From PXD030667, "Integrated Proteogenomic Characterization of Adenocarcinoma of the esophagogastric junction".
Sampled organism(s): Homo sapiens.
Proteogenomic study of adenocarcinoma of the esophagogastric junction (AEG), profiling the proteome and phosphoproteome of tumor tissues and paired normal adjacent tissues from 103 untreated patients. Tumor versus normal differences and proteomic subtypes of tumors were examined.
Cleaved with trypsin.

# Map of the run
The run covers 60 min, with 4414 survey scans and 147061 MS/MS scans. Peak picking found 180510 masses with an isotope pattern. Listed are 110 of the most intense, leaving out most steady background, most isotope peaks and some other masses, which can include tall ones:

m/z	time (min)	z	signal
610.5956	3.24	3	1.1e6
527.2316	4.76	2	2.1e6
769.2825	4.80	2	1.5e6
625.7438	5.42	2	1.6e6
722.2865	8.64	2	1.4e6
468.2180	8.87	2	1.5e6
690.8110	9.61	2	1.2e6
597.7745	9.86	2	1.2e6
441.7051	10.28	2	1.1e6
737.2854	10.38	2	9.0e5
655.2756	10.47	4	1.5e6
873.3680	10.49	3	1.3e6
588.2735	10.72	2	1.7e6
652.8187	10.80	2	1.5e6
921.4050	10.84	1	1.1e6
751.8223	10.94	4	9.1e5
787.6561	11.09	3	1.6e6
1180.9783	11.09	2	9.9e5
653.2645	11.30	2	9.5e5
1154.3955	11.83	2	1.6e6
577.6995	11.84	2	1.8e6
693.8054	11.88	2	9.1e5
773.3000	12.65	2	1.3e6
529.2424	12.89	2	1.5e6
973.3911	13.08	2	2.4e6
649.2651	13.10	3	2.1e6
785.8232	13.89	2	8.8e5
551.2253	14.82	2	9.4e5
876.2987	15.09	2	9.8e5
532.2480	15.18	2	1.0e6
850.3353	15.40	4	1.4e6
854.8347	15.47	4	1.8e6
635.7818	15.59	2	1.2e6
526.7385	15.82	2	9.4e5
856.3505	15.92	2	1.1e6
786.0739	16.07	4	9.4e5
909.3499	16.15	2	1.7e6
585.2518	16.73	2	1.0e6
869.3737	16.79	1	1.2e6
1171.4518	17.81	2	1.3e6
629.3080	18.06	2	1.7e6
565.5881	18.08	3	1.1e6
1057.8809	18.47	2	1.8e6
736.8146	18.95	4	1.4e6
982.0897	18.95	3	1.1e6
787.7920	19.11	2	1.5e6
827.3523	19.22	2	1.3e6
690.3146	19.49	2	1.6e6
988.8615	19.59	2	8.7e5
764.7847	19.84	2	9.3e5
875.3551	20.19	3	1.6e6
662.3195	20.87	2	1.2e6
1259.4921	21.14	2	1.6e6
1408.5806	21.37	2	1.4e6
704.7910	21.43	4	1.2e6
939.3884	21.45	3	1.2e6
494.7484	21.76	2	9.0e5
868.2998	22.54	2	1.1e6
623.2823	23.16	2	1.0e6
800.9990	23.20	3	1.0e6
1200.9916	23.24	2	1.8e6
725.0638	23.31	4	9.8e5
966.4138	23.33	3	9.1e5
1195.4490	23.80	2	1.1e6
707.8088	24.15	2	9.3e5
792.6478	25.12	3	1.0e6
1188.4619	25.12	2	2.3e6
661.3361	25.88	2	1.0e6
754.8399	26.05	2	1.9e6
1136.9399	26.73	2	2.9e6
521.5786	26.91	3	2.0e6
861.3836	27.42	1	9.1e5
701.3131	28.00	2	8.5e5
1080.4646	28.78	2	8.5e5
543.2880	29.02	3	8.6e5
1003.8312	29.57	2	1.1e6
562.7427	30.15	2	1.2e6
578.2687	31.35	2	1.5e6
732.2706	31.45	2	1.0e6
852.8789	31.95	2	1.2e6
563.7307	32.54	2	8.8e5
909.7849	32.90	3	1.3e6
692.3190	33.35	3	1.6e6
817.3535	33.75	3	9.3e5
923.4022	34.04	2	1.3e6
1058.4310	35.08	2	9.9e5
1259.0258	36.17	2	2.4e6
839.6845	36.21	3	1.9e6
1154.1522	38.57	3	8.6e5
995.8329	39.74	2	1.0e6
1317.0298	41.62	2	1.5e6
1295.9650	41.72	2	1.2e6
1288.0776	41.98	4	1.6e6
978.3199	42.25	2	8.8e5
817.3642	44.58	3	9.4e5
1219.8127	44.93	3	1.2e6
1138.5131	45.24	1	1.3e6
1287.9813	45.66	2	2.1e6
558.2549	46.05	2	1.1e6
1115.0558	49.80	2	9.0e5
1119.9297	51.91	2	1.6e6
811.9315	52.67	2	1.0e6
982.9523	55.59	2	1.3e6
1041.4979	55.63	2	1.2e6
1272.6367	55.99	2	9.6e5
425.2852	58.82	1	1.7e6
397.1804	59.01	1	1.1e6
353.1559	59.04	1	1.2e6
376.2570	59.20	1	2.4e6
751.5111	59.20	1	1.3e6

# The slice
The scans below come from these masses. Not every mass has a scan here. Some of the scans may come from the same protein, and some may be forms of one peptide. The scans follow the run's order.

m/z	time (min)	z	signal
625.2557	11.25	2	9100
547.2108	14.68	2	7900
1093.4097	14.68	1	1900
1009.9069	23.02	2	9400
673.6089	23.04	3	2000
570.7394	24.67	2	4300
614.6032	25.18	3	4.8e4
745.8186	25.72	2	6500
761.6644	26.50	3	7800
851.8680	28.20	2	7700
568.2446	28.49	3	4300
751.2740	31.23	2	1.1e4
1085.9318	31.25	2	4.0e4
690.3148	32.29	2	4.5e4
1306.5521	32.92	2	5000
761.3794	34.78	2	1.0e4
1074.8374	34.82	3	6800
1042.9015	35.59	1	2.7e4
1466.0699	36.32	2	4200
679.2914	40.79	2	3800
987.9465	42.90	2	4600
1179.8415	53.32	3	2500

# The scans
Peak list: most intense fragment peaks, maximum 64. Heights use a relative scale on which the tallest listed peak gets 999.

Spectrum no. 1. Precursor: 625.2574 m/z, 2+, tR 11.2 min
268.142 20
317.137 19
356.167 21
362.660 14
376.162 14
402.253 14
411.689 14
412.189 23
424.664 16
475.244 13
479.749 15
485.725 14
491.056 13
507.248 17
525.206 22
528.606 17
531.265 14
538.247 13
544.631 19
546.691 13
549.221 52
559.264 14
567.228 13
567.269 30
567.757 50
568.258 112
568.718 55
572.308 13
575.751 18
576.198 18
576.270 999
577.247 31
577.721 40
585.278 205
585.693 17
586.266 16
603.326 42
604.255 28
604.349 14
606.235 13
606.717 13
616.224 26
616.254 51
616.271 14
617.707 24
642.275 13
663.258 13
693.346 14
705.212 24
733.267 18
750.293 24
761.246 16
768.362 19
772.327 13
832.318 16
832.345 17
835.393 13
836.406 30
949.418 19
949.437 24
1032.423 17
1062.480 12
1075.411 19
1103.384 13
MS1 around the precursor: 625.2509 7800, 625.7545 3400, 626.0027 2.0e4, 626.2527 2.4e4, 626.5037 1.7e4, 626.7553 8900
Peak assignments: 402.25 = y3, 603.33 = y6, 317.14 = b2, 761.25 = b6, 1075.41 = b9, 835.39 = y8-98, 549.22 = b4-98, 606.24 = b5-98, 663.26 = b6-98, 750.29 = b7-98, 576.27 = precursor-98(2+), 616.25 = precursor-18(2+)
Sequence: RC(cam)YS(ph)GGSVQR (confidence 95%)

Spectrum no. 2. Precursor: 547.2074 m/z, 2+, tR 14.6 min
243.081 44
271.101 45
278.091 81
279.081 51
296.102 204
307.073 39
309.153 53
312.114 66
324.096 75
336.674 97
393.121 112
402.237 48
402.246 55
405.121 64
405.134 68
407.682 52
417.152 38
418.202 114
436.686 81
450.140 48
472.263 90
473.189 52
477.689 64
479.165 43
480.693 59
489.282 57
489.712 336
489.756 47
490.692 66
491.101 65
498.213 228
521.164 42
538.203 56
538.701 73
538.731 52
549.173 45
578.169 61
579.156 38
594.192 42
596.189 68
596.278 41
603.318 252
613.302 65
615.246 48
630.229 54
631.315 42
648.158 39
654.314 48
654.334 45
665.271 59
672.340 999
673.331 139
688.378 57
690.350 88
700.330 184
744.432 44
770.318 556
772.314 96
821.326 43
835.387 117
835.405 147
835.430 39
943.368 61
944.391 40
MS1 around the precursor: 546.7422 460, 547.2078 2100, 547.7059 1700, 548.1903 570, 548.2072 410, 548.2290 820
Peak assignments: 402.25 = y3, 489.28 = y4, 603.32 = y6, 770.32 = y7, 324.10 = b2, 491.10 = b3, 672.34 = y7-98, 336.67 = y7-98(2+), 835.41 = y8-98, 418.20 = y8-98(2+), 393.12 = b3-98, 450.14 = b4-98, 594.19 = b6-98, 821.33 = b8-98, 296.10 = a2, 498.21 = precursor-98(2+), 538.20 = precursor-18(2+), 538.70 = precursor-17(2+)
Sequence: C(cam)YS(ph)GGSVQR (confidence 99%)

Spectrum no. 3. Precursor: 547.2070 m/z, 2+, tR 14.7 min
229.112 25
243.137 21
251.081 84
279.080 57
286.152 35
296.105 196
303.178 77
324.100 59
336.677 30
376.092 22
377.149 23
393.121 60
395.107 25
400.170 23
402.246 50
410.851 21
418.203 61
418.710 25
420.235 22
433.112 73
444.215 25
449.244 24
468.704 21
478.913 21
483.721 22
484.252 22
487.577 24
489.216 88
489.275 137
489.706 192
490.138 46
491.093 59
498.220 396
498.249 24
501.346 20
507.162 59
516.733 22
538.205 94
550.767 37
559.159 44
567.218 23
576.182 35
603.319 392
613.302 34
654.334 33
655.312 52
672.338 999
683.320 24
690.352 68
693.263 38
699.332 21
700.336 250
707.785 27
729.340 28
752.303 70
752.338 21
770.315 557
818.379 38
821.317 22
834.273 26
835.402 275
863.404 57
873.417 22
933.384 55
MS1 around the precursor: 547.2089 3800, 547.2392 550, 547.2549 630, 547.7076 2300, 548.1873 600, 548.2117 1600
Same precursor as scan 2 and at about the same time. Recurring here: scan 2's b2, b3, y3, y4, y6 and y7.
Peak assignments: 303.18 = y2, 402.25 = y3, 489.28 = y4, 603.32 = y6, 770.32 = y7, 933.38 = y8, 324.10 = b2, 491.09 = b3, 286.15 = y2-17, 672.34 = y7-98, 752.30 = y7-18, 336.68 = y7-98(2+), 377.15 = y7-17(2+), 835.40 = y8-98, 418.20 = y8-98(2+), 393.12 = b3-98, 507.16 = b5-98, 693.26 = b7-98, 821.32 = b8-98, 296.11 = a2, 498.22 = precursor-98(2+), 538.21 = precursor-18(2+)
Sequence: C(cam)YS(ph)GGSVQR (confidence 99%)

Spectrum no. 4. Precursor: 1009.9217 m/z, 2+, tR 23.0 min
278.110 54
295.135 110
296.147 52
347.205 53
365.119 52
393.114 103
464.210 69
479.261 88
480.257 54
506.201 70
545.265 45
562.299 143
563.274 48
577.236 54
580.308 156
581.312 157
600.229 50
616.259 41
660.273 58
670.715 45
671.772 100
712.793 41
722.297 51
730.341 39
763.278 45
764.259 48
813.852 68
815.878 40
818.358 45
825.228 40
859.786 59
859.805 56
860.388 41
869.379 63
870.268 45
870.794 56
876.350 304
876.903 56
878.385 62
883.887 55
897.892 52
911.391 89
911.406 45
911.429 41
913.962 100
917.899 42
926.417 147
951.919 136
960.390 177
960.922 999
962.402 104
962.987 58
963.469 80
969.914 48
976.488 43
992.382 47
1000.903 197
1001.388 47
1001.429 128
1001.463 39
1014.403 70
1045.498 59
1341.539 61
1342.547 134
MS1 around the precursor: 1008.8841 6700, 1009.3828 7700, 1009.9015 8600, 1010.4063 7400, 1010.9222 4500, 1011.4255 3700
Peak assignments: 876.35 = y7, 1341.54 = y12, 813.85 = y15(2+), 926.42 = y17(2+), 393.11 = b3, 506.20 = b4, 577.24 = b5, 712.79 = y13-18(2+), 869.38 = y16-17(2+), 917.90 = y17-17(2+), 295.14 = b3-98, 479.26 = b5-98, 580.31 = b6-98, 660.27 = b6-18, 1045.50 = b11-98, 365.12 = a3, 960.92 = precursor-98(2+), 1000.90 = precursor-18(2+), 1001.39 = precursor-17(2+)
Sequence: S(ph)PQLATPGSSHPGEEEC(cam)R (confidence 90%)

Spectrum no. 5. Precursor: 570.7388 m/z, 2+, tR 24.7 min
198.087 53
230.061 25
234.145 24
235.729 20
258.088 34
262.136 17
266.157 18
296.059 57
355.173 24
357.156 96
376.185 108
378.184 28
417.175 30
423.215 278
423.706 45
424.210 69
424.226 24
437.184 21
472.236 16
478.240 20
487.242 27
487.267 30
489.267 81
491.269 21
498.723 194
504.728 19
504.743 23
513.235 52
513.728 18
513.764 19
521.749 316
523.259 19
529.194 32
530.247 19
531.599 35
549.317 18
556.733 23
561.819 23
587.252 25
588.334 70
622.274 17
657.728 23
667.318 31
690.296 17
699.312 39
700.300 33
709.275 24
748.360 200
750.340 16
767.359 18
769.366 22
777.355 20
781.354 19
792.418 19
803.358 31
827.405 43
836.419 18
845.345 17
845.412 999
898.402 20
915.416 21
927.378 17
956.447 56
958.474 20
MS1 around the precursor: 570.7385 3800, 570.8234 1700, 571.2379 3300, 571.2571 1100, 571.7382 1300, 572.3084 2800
Peak assignments: 262.14 = y2, 376.19 = y3, 489.27 = y4, 588.33 = y5, 748.36 = y6, 845.41 = y7, 423.22 = y7(2+), 487.24 = y8(2+), 296.06 = b2, 472.24 = y4-17, 827.41 = y7-18, 956.45 = y8-17, 478.24 = y8-18(2+), 198.09 = b2-98, 667.32 = b6-98, 781.35 = b7-98, 521.75 = precursor-98(2+), 258.09 = int(PC(cam)), 357.16 = int(PC(cam)V), 699.31 = int(PC(cam)VLND)
Sequence: S(ph)QPC(cam)VLNDK (confidence 99%)

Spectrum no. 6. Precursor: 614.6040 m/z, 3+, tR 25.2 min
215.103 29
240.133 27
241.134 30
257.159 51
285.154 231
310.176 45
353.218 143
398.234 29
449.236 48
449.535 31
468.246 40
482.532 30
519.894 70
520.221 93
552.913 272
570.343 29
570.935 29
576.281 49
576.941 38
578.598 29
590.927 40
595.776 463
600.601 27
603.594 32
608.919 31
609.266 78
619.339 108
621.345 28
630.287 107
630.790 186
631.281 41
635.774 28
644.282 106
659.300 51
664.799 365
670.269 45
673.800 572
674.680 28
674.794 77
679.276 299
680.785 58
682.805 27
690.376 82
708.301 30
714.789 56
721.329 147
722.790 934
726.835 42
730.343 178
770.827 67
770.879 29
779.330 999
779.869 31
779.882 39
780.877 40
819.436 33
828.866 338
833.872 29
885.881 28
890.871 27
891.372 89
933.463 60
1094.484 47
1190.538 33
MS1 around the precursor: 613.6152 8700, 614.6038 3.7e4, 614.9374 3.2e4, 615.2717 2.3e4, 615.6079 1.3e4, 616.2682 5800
Peak assignments: 449.24 = y3, 619.34 = y5, 310.18 = y5(2+), 690.38 = y6, 933.46 = y8, 1190.54 = y10, 595.78 = y10(2+), 679.28 = y11(2+), 722.79 = y12(2+), 779.33 = y13(2+), 519.89 = y13(3+), 828.87 = y14(2+), 552.91 = y14(3+), 885.88 = y15(2+), 590.93 = y15(3+), 285.15 = b3, 398.23 = b4, 630.29 = y11-98(2+), 670.27 = y11-18(2+), 673.80 = y12-98(2+), 730.34 = y13-98(2+), 779.88 = y14-98(2+), 468.25 = b5-17, 257.16 = a3
Sequence: ANVLSS(ph)PC(cam)DQAGLHHR (confidence 99%)

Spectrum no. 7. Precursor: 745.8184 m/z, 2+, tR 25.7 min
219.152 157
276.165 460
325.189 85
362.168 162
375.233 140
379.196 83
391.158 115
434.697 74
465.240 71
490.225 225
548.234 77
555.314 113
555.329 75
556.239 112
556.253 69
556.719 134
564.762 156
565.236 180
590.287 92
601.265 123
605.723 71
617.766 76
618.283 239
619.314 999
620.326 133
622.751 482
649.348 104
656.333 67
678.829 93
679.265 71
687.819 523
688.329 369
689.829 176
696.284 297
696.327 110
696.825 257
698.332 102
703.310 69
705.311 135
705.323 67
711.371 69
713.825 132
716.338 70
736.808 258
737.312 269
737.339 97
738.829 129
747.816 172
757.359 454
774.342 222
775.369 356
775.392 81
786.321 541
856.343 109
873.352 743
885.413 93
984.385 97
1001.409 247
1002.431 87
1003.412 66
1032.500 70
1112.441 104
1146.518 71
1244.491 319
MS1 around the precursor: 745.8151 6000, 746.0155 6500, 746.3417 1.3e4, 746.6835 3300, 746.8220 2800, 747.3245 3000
Peak assignments: 276.17 = y2, 375.23 = y3, 619.31 = y5, 786.32 = y6, 873.35 = y7, 1001.41 = y8, 565.24 = y9(2+), 1244.49 = y10, 622.75 = y10(2+), 696.28 = y11(2+), 362.17 = b3, 490.23 = b4, 618.28 = b5, 705.32 = b6, 775.37 = y7-98, 984.39 = y8-17, 1112.44 = y9-17, 556.24 = y9-18(2+), 556.72 = y9-17(2+), 1146.52 = y10-98, 601.27 = b5-17, 774.34 = b7-98, 219.15 = a2, 590.29 = a5, 696.83 = precursor-98(2+), 736.81 = precursor-18(2+), 737.31 = precursor-17(2+), 391.16 = int(FDQ)
Sequence: VFDQQSS(ph)PM(ox)VTR (confidence 99%)

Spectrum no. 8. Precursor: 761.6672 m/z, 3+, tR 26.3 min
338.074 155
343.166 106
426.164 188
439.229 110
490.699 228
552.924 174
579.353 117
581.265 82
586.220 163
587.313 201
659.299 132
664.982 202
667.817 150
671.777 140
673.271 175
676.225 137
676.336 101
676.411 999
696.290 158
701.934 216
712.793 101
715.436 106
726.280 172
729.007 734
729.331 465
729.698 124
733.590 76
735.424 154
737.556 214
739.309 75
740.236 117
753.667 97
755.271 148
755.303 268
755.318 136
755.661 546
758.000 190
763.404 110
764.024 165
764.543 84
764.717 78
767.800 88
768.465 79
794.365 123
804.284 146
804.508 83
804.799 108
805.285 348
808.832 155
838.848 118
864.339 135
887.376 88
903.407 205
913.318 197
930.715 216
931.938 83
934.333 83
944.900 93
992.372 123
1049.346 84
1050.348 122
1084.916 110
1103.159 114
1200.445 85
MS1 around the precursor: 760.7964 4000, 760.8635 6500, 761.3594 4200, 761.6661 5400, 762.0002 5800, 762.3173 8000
Peak assignments: 579.35 = y5, 676.41 = y6, 804.51 = y7, 794.37 = y14(2+), 581.27 = b5, 696.29 = b6, 934.33 = b8, 1049.35 = b9, 740.24 = b13(2+), 804.28 = b14(2+), 755.30 = b14-98(2+), 729.01 = precursor-98(3+), 755.66 = precursor-18(3+)
Sequence: PPDDRDAS(ph)DGEDEKPPLPPR (confidence 75%)

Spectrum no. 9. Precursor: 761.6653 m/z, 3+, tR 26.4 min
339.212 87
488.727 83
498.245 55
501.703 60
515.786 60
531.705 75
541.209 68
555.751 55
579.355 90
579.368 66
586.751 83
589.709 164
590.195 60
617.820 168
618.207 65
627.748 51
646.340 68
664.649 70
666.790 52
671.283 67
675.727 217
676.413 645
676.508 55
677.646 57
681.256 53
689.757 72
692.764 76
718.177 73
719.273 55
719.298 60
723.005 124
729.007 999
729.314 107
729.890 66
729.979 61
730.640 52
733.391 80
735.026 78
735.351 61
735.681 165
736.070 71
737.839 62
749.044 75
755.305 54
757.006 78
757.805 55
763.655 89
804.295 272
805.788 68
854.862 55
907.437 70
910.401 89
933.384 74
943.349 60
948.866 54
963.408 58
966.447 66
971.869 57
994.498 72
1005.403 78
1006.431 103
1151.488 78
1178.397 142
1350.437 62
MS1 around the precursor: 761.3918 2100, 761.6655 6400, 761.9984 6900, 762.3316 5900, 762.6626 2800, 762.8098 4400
Peak assignments: 579.36 = y5, 676.41 = y6, 617.82 = y11(2+), 729.31 = y19(3+), 618.21 = b11(2+), 1350.44 = b12, 675.73 = b12(2+), 804.30 = b14(2+), 1006.43 = b18(2+), 515.79 = y9-18(2+), 755.31 = b14-98(2+), 948.87 = b17-18(2+), 729.01 = precursor-98(3+)
Sequence: PPDDRDAS(ph)DGEDEKPPLPPR (confidence 75%)

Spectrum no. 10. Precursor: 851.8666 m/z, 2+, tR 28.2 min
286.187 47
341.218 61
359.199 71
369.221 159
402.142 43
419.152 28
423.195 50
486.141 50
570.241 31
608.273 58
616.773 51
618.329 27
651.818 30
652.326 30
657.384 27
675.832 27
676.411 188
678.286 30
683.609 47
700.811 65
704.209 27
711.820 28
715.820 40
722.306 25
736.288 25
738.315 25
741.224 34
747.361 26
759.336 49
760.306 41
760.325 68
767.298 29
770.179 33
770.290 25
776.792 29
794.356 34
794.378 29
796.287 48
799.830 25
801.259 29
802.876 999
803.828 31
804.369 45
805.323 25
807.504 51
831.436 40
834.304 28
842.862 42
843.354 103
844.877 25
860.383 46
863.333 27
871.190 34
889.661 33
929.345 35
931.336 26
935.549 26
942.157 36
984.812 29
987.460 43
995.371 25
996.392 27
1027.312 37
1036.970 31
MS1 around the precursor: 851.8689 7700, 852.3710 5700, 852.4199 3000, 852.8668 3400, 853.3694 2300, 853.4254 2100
Peak assignments: 369.22 = y3, 676.41 = y6, 794.36 = y14(2+), 770.18 = b7, 1027.31 = b9, 801.26 = b8-98, 929.35 = b9-98, 715.82 = b14-98(2+), 802.88 = precursor-98(2+), 842.86 = precursor-18(2+), 843.35 = precursor-17(2+)
Sequence: DAS(ph)DGEDEKPPLPPR (confidence 90%)

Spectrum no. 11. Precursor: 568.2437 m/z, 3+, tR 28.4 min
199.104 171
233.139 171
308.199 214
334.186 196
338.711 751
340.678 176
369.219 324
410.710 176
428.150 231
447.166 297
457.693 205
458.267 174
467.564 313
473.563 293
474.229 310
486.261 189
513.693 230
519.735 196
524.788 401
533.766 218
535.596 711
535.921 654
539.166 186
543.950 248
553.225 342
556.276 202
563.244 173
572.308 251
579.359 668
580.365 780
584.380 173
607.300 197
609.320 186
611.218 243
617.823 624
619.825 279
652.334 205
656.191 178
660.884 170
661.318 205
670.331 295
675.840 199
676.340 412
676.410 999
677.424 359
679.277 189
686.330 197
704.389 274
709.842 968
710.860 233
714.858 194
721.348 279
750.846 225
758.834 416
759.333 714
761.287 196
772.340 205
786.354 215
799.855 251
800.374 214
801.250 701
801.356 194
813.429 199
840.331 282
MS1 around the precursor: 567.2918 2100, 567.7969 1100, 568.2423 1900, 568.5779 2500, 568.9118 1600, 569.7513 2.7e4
Peak assignments: 369.22 = y3, 579.36 = y5, 676.41 = y6, 338.71 = y6(2+), 524.79 = y9(2+), 617.82 = y11(2+), 758.83 = y13(2+), 611.22 = b11(2+), 458.27 = y8-18(2+), 709.84 = y13-98(2+), 801.25 = b8-98, 759.33 = y13(2+) iso1
Sequence: DAS(ph)DGEDEKPPLPPR (confidence 99%)

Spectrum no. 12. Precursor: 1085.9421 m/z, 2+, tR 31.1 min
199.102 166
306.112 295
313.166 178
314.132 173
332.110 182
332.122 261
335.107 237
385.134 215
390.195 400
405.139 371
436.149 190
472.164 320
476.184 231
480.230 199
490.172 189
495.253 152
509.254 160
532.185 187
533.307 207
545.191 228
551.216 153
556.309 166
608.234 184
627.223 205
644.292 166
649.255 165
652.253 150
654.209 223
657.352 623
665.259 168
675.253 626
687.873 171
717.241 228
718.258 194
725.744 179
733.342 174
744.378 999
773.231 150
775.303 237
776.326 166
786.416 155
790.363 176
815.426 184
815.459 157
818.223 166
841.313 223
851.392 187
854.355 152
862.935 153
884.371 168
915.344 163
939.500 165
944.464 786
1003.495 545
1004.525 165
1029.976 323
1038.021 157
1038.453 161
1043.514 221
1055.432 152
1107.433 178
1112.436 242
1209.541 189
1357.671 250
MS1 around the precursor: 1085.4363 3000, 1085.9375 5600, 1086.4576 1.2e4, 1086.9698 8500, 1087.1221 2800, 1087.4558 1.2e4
Peak assignments: 390.20 = y3, 657.35 = y6, 744.38 = y7, 815.43 = y8, 944.46 = y9, 1043.51 = y10, 405.14 = b4, 476.18 = b5, 717.24 = b8-98, 306.11 = a3, 314.13 = int(PES)
Sequence: SDMAAGS(ph)DPESVEASPAVNEK (confidence 60%); or SDMAAGSDPES(ph)VEASPAVNEK (confidence 25%)

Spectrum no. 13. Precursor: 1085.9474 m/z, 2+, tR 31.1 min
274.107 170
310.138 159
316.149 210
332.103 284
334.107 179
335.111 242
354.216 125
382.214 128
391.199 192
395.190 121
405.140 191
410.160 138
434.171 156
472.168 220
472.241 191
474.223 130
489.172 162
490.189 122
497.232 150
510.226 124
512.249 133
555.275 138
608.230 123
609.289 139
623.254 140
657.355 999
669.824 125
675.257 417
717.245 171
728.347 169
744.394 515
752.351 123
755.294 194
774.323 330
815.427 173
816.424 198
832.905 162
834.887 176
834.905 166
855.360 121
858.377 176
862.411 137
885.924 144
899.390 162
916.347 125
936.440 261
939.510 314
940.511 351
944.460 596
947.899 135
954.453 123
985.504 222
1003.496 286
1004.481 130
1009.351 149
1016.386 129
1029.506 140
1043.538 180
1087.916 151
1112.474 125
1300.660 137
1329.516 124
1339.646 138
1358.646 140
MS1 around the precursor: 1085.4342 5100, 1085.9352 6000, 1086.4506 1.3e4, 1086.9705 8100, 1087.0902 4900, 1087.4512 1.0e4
Peak assignments: 657.36 = y6, 744.39 = y7, 815.43 = y8, 944.46 = y9, 1043.54 = y10, 334.11 = b3, 405.14 = b4, 472.24 = y4-17, 1339.65 = y13-17, 669.82 = y13-18(2+), 834.89 = y17-98(2+), 717.25 = b8-98, 1329.52 = b14-98, 316.15 = int(ESV)
Sequence: SDMAAGS(ph)DPESVEASPAVNEK (confidence 55%); or SDMAAGSDPES(ph)VEASPAVNEK (confidence 35%)

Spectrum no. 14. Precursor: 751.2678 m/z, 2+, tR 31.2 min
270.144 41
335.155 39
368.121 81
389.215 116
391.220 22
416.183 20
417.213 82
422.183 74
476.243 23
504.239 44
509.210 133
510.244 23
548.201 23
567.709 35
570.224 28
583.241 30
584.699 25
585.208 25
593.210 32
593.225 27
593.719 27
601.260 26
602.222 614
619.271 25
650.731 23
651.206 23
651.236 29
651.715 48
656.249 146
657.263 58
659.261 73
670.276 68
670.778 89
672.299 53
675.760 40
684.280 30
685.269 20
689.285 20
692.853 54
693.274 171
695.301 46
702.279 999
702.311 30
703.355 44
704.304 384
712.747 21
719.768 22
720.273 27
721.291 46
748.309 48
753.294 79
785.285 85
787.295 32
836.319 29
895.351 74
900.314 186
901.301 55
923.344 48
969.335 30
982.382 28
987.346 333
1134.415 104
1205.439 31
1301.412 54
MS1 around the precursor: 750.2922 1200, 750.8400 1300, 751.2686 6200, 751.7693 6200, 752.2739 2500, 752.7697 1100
Peak assignments: 335.16 = y2, 422.18 = y3, 509.21 = y4, 656.25 = y5, 785.29 = y6, 900.31 = y7, 987.35 = y8, 1134.42 = y9, 567.71 = y9(2+), 1301.41 = y10, 651.21 = y10(2+), 368.12 = b3, 602.22 = b5, 721.29 = y6-64, 836.32 = y7-64, 923.34 = y8-64, 969.34 = y8-18, 270.14 = b3-98, 417.21 = b4-98, 504.24 = b5-98, 619.27 = b6-98, 748.31 = b7-98, 895.35 = b8-98, 982.38 = b9-98, 702.28 = precursor-98(2+)
Sequence: SLS(ph)FSDEM(ox)SSC(cam)R (confidence 95%); or S(ph)LSFSDEM(ox)SSC(cam)R (confidence 5%)

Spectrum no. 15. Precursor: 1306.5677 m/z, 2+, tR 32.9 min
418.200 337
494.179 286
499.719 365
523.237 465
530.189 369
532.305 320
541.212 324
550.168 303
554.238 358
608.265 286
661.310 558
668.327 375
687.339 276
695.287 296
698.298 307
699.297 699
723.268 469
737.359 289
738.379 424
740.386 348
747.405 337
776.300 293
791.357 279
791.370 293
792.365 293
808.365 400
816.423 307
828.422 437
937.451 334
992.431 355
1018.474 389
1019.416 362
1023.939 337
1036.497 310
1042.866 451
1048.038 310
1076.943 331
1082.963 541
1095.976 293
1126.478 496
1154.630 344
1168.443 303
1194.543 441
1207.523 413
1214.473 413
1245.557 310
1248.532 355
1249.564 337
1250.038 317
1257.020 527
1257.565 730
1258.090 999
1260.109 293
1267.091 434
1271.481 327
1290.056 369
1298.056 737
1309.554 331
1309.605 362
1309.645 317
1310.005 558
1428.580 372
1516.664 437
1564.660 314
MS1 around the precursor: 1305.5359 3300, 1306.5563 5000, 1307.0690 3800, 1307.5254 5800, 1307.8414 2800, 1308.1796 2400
Peak assignments: 418.20 = y3, 661.31 = y5, 992.43 = y8, 1250.04 = y21(2+), 523.24 = b4, 738.38 = b7-98, 1245.56 = b11-17, 1257.57 = precursor-98(2+), 1298.06 = precursor-17(2+)
Sequence: IKNS(ph)PSEAQNLDENTTEGWENR (confidence 60%); or IKNSPS(ph)EAQNLDENTTEGWENR (confidence 20%)

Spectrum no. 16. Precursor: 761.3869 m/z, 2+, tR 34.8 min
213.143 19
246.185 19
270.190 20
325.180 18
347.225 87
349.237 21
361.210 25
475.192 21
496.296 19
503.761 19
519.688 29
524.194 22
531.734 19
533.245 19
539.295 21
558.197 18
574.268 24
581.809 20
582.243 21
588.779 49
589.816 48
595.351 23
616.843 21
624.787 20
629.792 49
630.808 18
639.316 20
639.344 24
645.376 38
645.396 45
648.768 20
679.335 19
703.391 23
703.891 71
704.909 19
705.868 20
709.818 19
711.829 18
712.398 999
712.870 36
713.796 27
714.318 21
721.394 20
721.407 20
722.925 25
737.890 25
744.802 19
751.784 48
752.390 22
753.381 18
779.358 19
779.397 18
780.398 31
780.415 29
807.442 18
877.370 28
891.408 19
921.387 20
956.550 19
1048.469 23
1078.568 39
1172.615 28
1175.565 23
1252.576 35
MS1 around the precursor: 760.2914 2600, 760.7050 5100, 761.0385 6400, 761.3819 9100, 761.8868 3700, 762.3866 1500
Peak assignments: 246.19 = y2, 347.23 = y3, 645.40 = y6, 1252.58 = y11, 270.19 = b2, 496.30 = b4, 595.35 = b5, 877.37 = b7, 531.73 = b9(2+), 1175.57 = b10, 349.24 = b3-18, 779.40 = b7-98, 539.30 = b10-98(2+), 589.82 = b11-98(2+), 629.79 = b11-18(2+), 639.34 = b12-98(2+), 679.34 = b12-18(2+), 712.40 = precursor-98(2+), 752.39 = precursor-18(2+)
Sequence: LRPEVS(ph)DGQITVK (confidence 99%)

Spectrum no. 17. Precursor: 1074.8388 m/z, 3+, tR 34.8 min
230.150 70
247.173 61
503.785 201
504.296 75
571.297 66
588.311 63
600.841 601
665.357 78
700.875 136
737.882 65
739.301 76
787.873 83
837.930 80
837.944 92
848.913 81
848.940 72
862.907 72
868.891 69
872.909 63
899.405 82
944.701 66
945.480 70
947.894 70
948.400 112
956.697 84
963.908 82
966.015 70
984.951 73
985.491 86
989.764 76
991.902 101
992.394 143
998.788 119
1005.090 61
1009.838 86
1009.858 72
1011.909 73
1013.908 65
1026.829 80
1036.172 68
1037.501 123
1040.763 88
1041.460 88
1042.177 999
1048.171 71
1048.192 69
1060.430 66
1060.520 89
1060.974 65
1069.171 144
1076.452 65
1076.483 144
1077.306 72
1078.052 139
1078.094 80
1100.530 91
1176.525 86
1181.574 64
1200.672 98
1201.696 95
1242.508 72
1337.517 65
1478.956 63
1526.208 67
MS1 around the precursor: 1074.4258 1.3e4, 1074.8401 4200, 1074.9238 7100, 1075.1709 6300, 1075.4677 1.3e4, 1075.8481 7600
Peak assignments: 503.79 = y9(2+), 1200.67 = y11, 600.84 = y11(2+), 665.36 = y12(2+), 700.88 = y13(2+), 984.95 = y18(2+), 230.15 = b2, 1011.91 = b18(2+), 1060.43 = b19(2+), 868.89 = y16-17(2+), 1042.18 = precursor-98(3+), 1069.17 = precursor-17(3+)
Sequence: TKS(ph)KGSLEITESQS(ph)ADAEPPPPPKPDLSR (confidence 20%); or TKS(ph)KGSLEITES(ph)QSADAEPPPPPKPDLSR (confidence 15%); or TKSKGS(ph)LEITESQS(ph)ADAEPPPPPKPDLSR (confidence 15%); or TKSKGS(ph)LEITES(ph)QSADAEPPPPPKPDLSR (confidence 10%)

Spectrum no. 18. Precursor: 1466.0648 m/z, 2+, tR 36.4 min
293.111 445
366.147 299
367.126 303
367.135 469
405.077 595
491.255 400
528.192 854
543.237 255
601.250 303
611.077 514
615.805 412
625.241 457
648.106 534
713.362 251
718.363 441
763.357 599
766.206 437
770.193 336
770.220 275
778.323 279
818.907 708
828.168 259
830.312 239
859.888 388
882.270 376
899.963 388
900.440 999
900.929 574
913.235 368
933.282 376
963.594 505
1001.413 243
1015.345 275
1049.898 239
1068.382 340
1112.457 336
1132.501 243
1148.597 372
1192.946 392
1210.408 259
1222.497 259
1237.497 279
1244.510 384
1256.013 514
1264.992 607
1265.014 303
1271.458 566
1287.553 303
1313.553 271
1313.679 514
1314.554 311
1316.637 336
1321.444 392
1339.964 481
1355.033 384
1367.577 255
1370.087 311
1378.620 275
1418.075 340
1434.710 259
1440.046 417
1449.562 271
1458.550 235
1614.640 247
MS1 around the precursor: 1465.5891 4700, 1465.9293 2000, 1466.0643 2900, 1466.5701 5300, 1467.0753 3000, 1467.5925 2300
Peak assignments: none made
Sequence: no reliable match

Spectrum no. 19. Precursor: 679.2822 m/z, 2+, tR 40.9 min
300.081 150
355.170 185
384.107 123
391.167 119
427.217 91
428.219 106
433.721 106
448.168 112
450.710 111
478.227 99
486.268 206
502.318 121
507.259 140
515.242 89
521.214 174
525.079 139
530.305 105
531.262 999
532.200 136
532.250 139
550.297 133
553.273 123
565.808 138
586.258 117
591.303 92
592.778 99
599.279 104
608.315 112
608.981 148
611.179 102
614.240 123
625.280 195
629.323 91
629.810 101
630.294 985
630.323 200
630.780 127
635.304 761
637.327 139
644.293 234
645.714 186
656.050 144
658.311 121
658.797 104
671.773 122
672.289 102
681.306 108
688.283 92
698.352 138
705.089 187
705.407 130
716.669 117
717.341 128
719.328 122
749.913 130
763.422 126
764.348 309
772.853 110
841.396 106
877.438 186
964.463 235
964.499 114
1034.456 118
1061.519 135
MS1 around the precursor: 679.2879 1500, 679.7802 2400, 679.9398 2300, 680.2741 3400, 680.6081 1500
Peak assignments: 635.30 = y5, 764.35 = y6, 877.44 = y7, 964.46 = y8, 1061.52 = y9, 531.26 = y9(2+), 625.28 = b6-98, 630.29 = precursor-98(2+), 427.22 = int(EPSL)
Sequence: S(ph)EPSLEPESFR (confidence 99%)

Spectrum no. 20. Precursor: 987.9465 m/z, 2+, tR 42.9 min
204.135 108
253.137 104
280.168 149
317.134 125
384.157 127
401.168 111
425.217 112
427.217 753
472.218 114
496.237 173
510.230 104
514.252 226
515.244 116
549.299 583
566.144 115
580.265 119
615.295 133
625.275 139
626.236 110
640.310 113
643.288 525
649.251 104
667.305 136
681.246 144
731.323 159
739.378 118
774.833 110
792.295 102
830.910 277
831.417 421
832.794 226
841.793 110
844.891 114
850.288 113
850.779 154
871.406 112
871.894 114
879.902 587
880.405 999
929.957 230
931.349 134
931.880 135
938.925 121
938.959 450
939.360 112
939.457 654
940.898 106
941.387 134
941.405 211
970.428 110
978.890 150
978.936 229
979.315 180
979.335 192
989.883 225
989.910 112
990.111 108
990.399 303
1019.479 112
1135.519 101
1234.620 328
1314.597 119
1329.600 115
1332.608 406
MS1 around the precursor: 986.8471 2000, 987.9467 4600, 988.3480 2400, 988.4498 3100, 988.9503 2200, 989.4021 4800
Peak assignments: 204.14 = y2, 549.30 = y5, 1019.48 = y8, 510.23 = y8(2+), 1332.61 = y11, 731.32 = y12(2+), 879.90 = y15(2+), 401.17 = b4, 514.25 = b5, 643.29 = b6, 1234.62 = y11-98, 1314.60 = y11-18, 830.91 = y15-98(2+), 871.41 = y15-17(2+), 496.24 = b5-18, 625.28 = b6-18, 615.30 = a6, 938.96 = precursor-98(2+), 978.94 = precursor-18(2+), 427.22 = int(EPSL), 831.42 = y15-98(2+) iso1, 880.41 = y15(2+) iso1, 939.46 = precursor-98(2+) iso1
Sequence: SEPSLEPESFRS(ph)PTFGK (confidence 85%)

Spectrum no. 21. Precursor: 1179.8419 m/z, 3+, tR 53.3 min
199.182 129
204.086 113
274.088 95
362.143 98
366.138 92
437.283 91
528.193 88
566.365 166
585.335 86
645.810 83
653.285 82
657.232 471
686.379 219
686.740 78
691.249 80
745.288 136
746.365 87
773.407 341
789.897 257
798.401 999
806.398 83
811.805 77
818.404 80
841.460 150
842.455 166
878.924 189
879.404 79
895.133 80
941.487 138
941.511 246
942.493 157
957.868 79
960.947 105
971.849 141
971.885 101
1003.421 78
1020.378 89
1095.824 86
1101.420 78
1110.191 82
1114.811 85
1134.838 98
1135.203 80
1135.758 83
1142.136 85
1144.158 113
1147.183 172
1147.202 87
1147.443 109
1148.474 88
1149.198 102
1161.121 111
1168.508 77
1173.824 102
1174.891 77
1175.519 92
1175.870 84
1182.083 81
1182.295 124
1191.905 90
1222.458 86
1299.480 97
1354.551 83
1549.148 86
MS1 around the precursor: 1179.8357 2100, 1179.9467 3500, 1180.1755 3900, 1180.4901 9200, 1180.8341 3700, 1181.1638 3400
Peak assignments: 585.34 = y5, 686.38 = y6, 773.41 = y7, 941.51 = y9, 798.40 = y16(2+), 745.29 = b12(2+), 1147.44 = b19(2+), 789.90 = y16-17(2+), 1173.82 = precursor-17(3+)
Sequence: S(ph)LSC(cam)SHEQFSFVEYC(cam)PPSANSTPASTPELAR at M+1 (confidence 40%); or SLSC(cam)S(ph)HEQFSFVEYC(cam)PPSANSTPASTPELAR at M+1 (confidence 10%); or SLS(ph)C(cam)SHEQFSFVEYC(cam)PPSANSTPASTPELAR at M+1 (confidence 5%)

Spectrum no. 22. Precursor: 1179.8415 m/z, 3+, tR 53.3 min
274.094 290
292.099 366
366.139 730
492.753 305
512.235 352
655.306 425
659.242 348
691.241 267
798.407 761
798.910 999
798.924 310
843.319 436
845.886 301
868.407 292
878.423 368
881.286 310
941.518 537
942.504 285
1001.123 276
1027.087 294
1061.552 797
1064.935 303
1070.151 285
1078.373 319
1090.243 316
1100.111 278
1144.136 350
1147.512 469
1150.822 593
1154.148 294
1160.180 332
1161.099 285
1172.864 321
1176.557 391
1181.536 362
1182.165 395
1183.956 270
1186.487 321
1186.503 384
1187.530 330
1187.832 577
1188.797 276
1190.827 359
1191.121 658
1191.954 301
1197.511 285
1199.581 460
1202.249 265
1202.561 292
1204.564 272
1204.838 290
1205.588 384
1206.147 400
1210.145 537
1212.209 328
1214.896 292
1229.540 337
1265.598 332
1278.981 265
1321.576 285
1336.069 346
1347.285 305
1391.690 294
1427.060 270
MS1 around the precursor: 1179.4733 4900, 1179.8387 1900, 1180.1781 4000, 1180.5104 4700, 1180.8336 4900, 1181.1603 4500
Peak assignments: 941.52 = y9, 798.41 = y16(2+), 878.42 = y17(2+), 881.29 = b7, 798.91 = y16(2+) iso1
Sequence: S(ph)LSC(cam)SHEQFSFVEYC(cam)PPSANSTPASTPELAR at M+1 (confidence 35%); or SLSC(cam)S(ph)HEQFSFVEYC(cam)PPSANSTPASTPELAR at M+1 (confidence 10%); or SLS(ph)C(cam)SHEQFSFVEYC(cam)PPSANSTPASTPELAR at M+1 (confidence 10%)

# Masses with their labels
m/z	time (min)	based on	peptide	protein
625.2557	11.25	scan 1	RC(cam)YS(ph)GGSVQR	FAM53B
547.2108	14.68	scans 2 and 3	C(cam)YS(ph)GGSVQR	FAM53B
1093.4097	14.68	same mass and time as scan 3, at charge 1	C(cam)YS(ph)GGSVQR	FAM53B
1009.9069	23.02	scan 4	S(ph)PQLATPGSSHPGEEEC(cam)R	SETD5
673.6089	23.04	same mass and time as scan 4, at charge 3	S(ph)PQLATPGSSHPGEEEC(cam)R	SETD5
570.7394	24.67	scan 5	S(ph)QPC(cam)VLNDK	FAM53B
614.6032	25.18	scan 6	ANVLSS(ph)PC(cam)DQAGLHHR	FAM53B
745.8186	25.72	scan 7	VFDQQSS(ph)PM(ox)VTR	INPPL1
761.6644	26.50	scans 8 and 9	PPDDRDAS(ph)DGEDEKPPLPPR (uncertain)	INPPL1, if the peptide is right
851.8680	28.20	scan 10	DAS(ph)DGEDEKPPLPPR	INPPL1
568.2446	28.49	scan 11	DAS(ph)DGEDEKPPLPPR	INPPL1
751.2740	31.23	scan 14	SLS(ph)FSDEM(ox)SSC(cam)R (site uncertain)	FAM53B
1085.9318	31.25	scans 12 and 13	SDMAAGS(ph)DPESVEASPAVNEK (site uncertain)	SETD5
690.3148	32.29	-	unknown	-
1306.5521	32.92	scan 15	IKNS(ph)PSEAQNLDENTTEGWENR (site uncertain)	SETD5
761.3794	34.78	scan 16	LRPEVS(ph)DGQITVK	ZDHHC5
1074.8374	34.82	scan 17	TKS(ph)KGSLEITESQS(ph)ADAEPPPPPKPDLSR (only a guess)	ZDHHC5, if the peptide is right
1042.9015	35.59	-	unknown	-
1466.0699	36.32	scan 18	unknown	-
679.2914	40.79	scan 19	S(ph)EPSLEPESFR	ZDHHC5
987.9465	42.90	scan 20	SEPSLEPESFRS(ph)PTFGK	ZDHHC5
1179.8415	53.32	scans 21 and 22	S(ph)LSC(cam)SHEQFSFVEYC(cam)PPSANSTPASTPELAR at M+1 (only a guess)	FAM53B, if the peptide is right

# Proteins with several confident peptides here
- Scans 1, 2, 3, 5, 6 and 14: 5 peptides of Protein FAM53B (FAM53B, Q14153). These scans cover residues 116-127, 145-154, 174-189 and 268-276 of its 422 residues. Scans 21 and 22 may belong here too.
- Scans 4, 12, 13 and 15: 3 peptides of Histone-lysine N-methyltransferase SETD5 (SETD5, Q9C0A6). These scans cover residues 17-37, 188-209 and 865-882 of its 1442 residues.
- Scans 7, 10 and 11: 2 peptides of Phosphatidylinositol 3,4,5-trisphosphate 5-phosphatase 2 (INPPL1, O15357). These scans cover residues 130-144 and 235-246 of its 1258 residues. Scans 8 and 9 may belong here too.
- Scans 16, 19 and 20: 3 peptides of Palmitoyltransferase ZDHHC5 (ZDHHC5, Q9C0B5). These scans cover residues 269-281 and 398-414 of its 715 residues. Scan 17 may belong here too.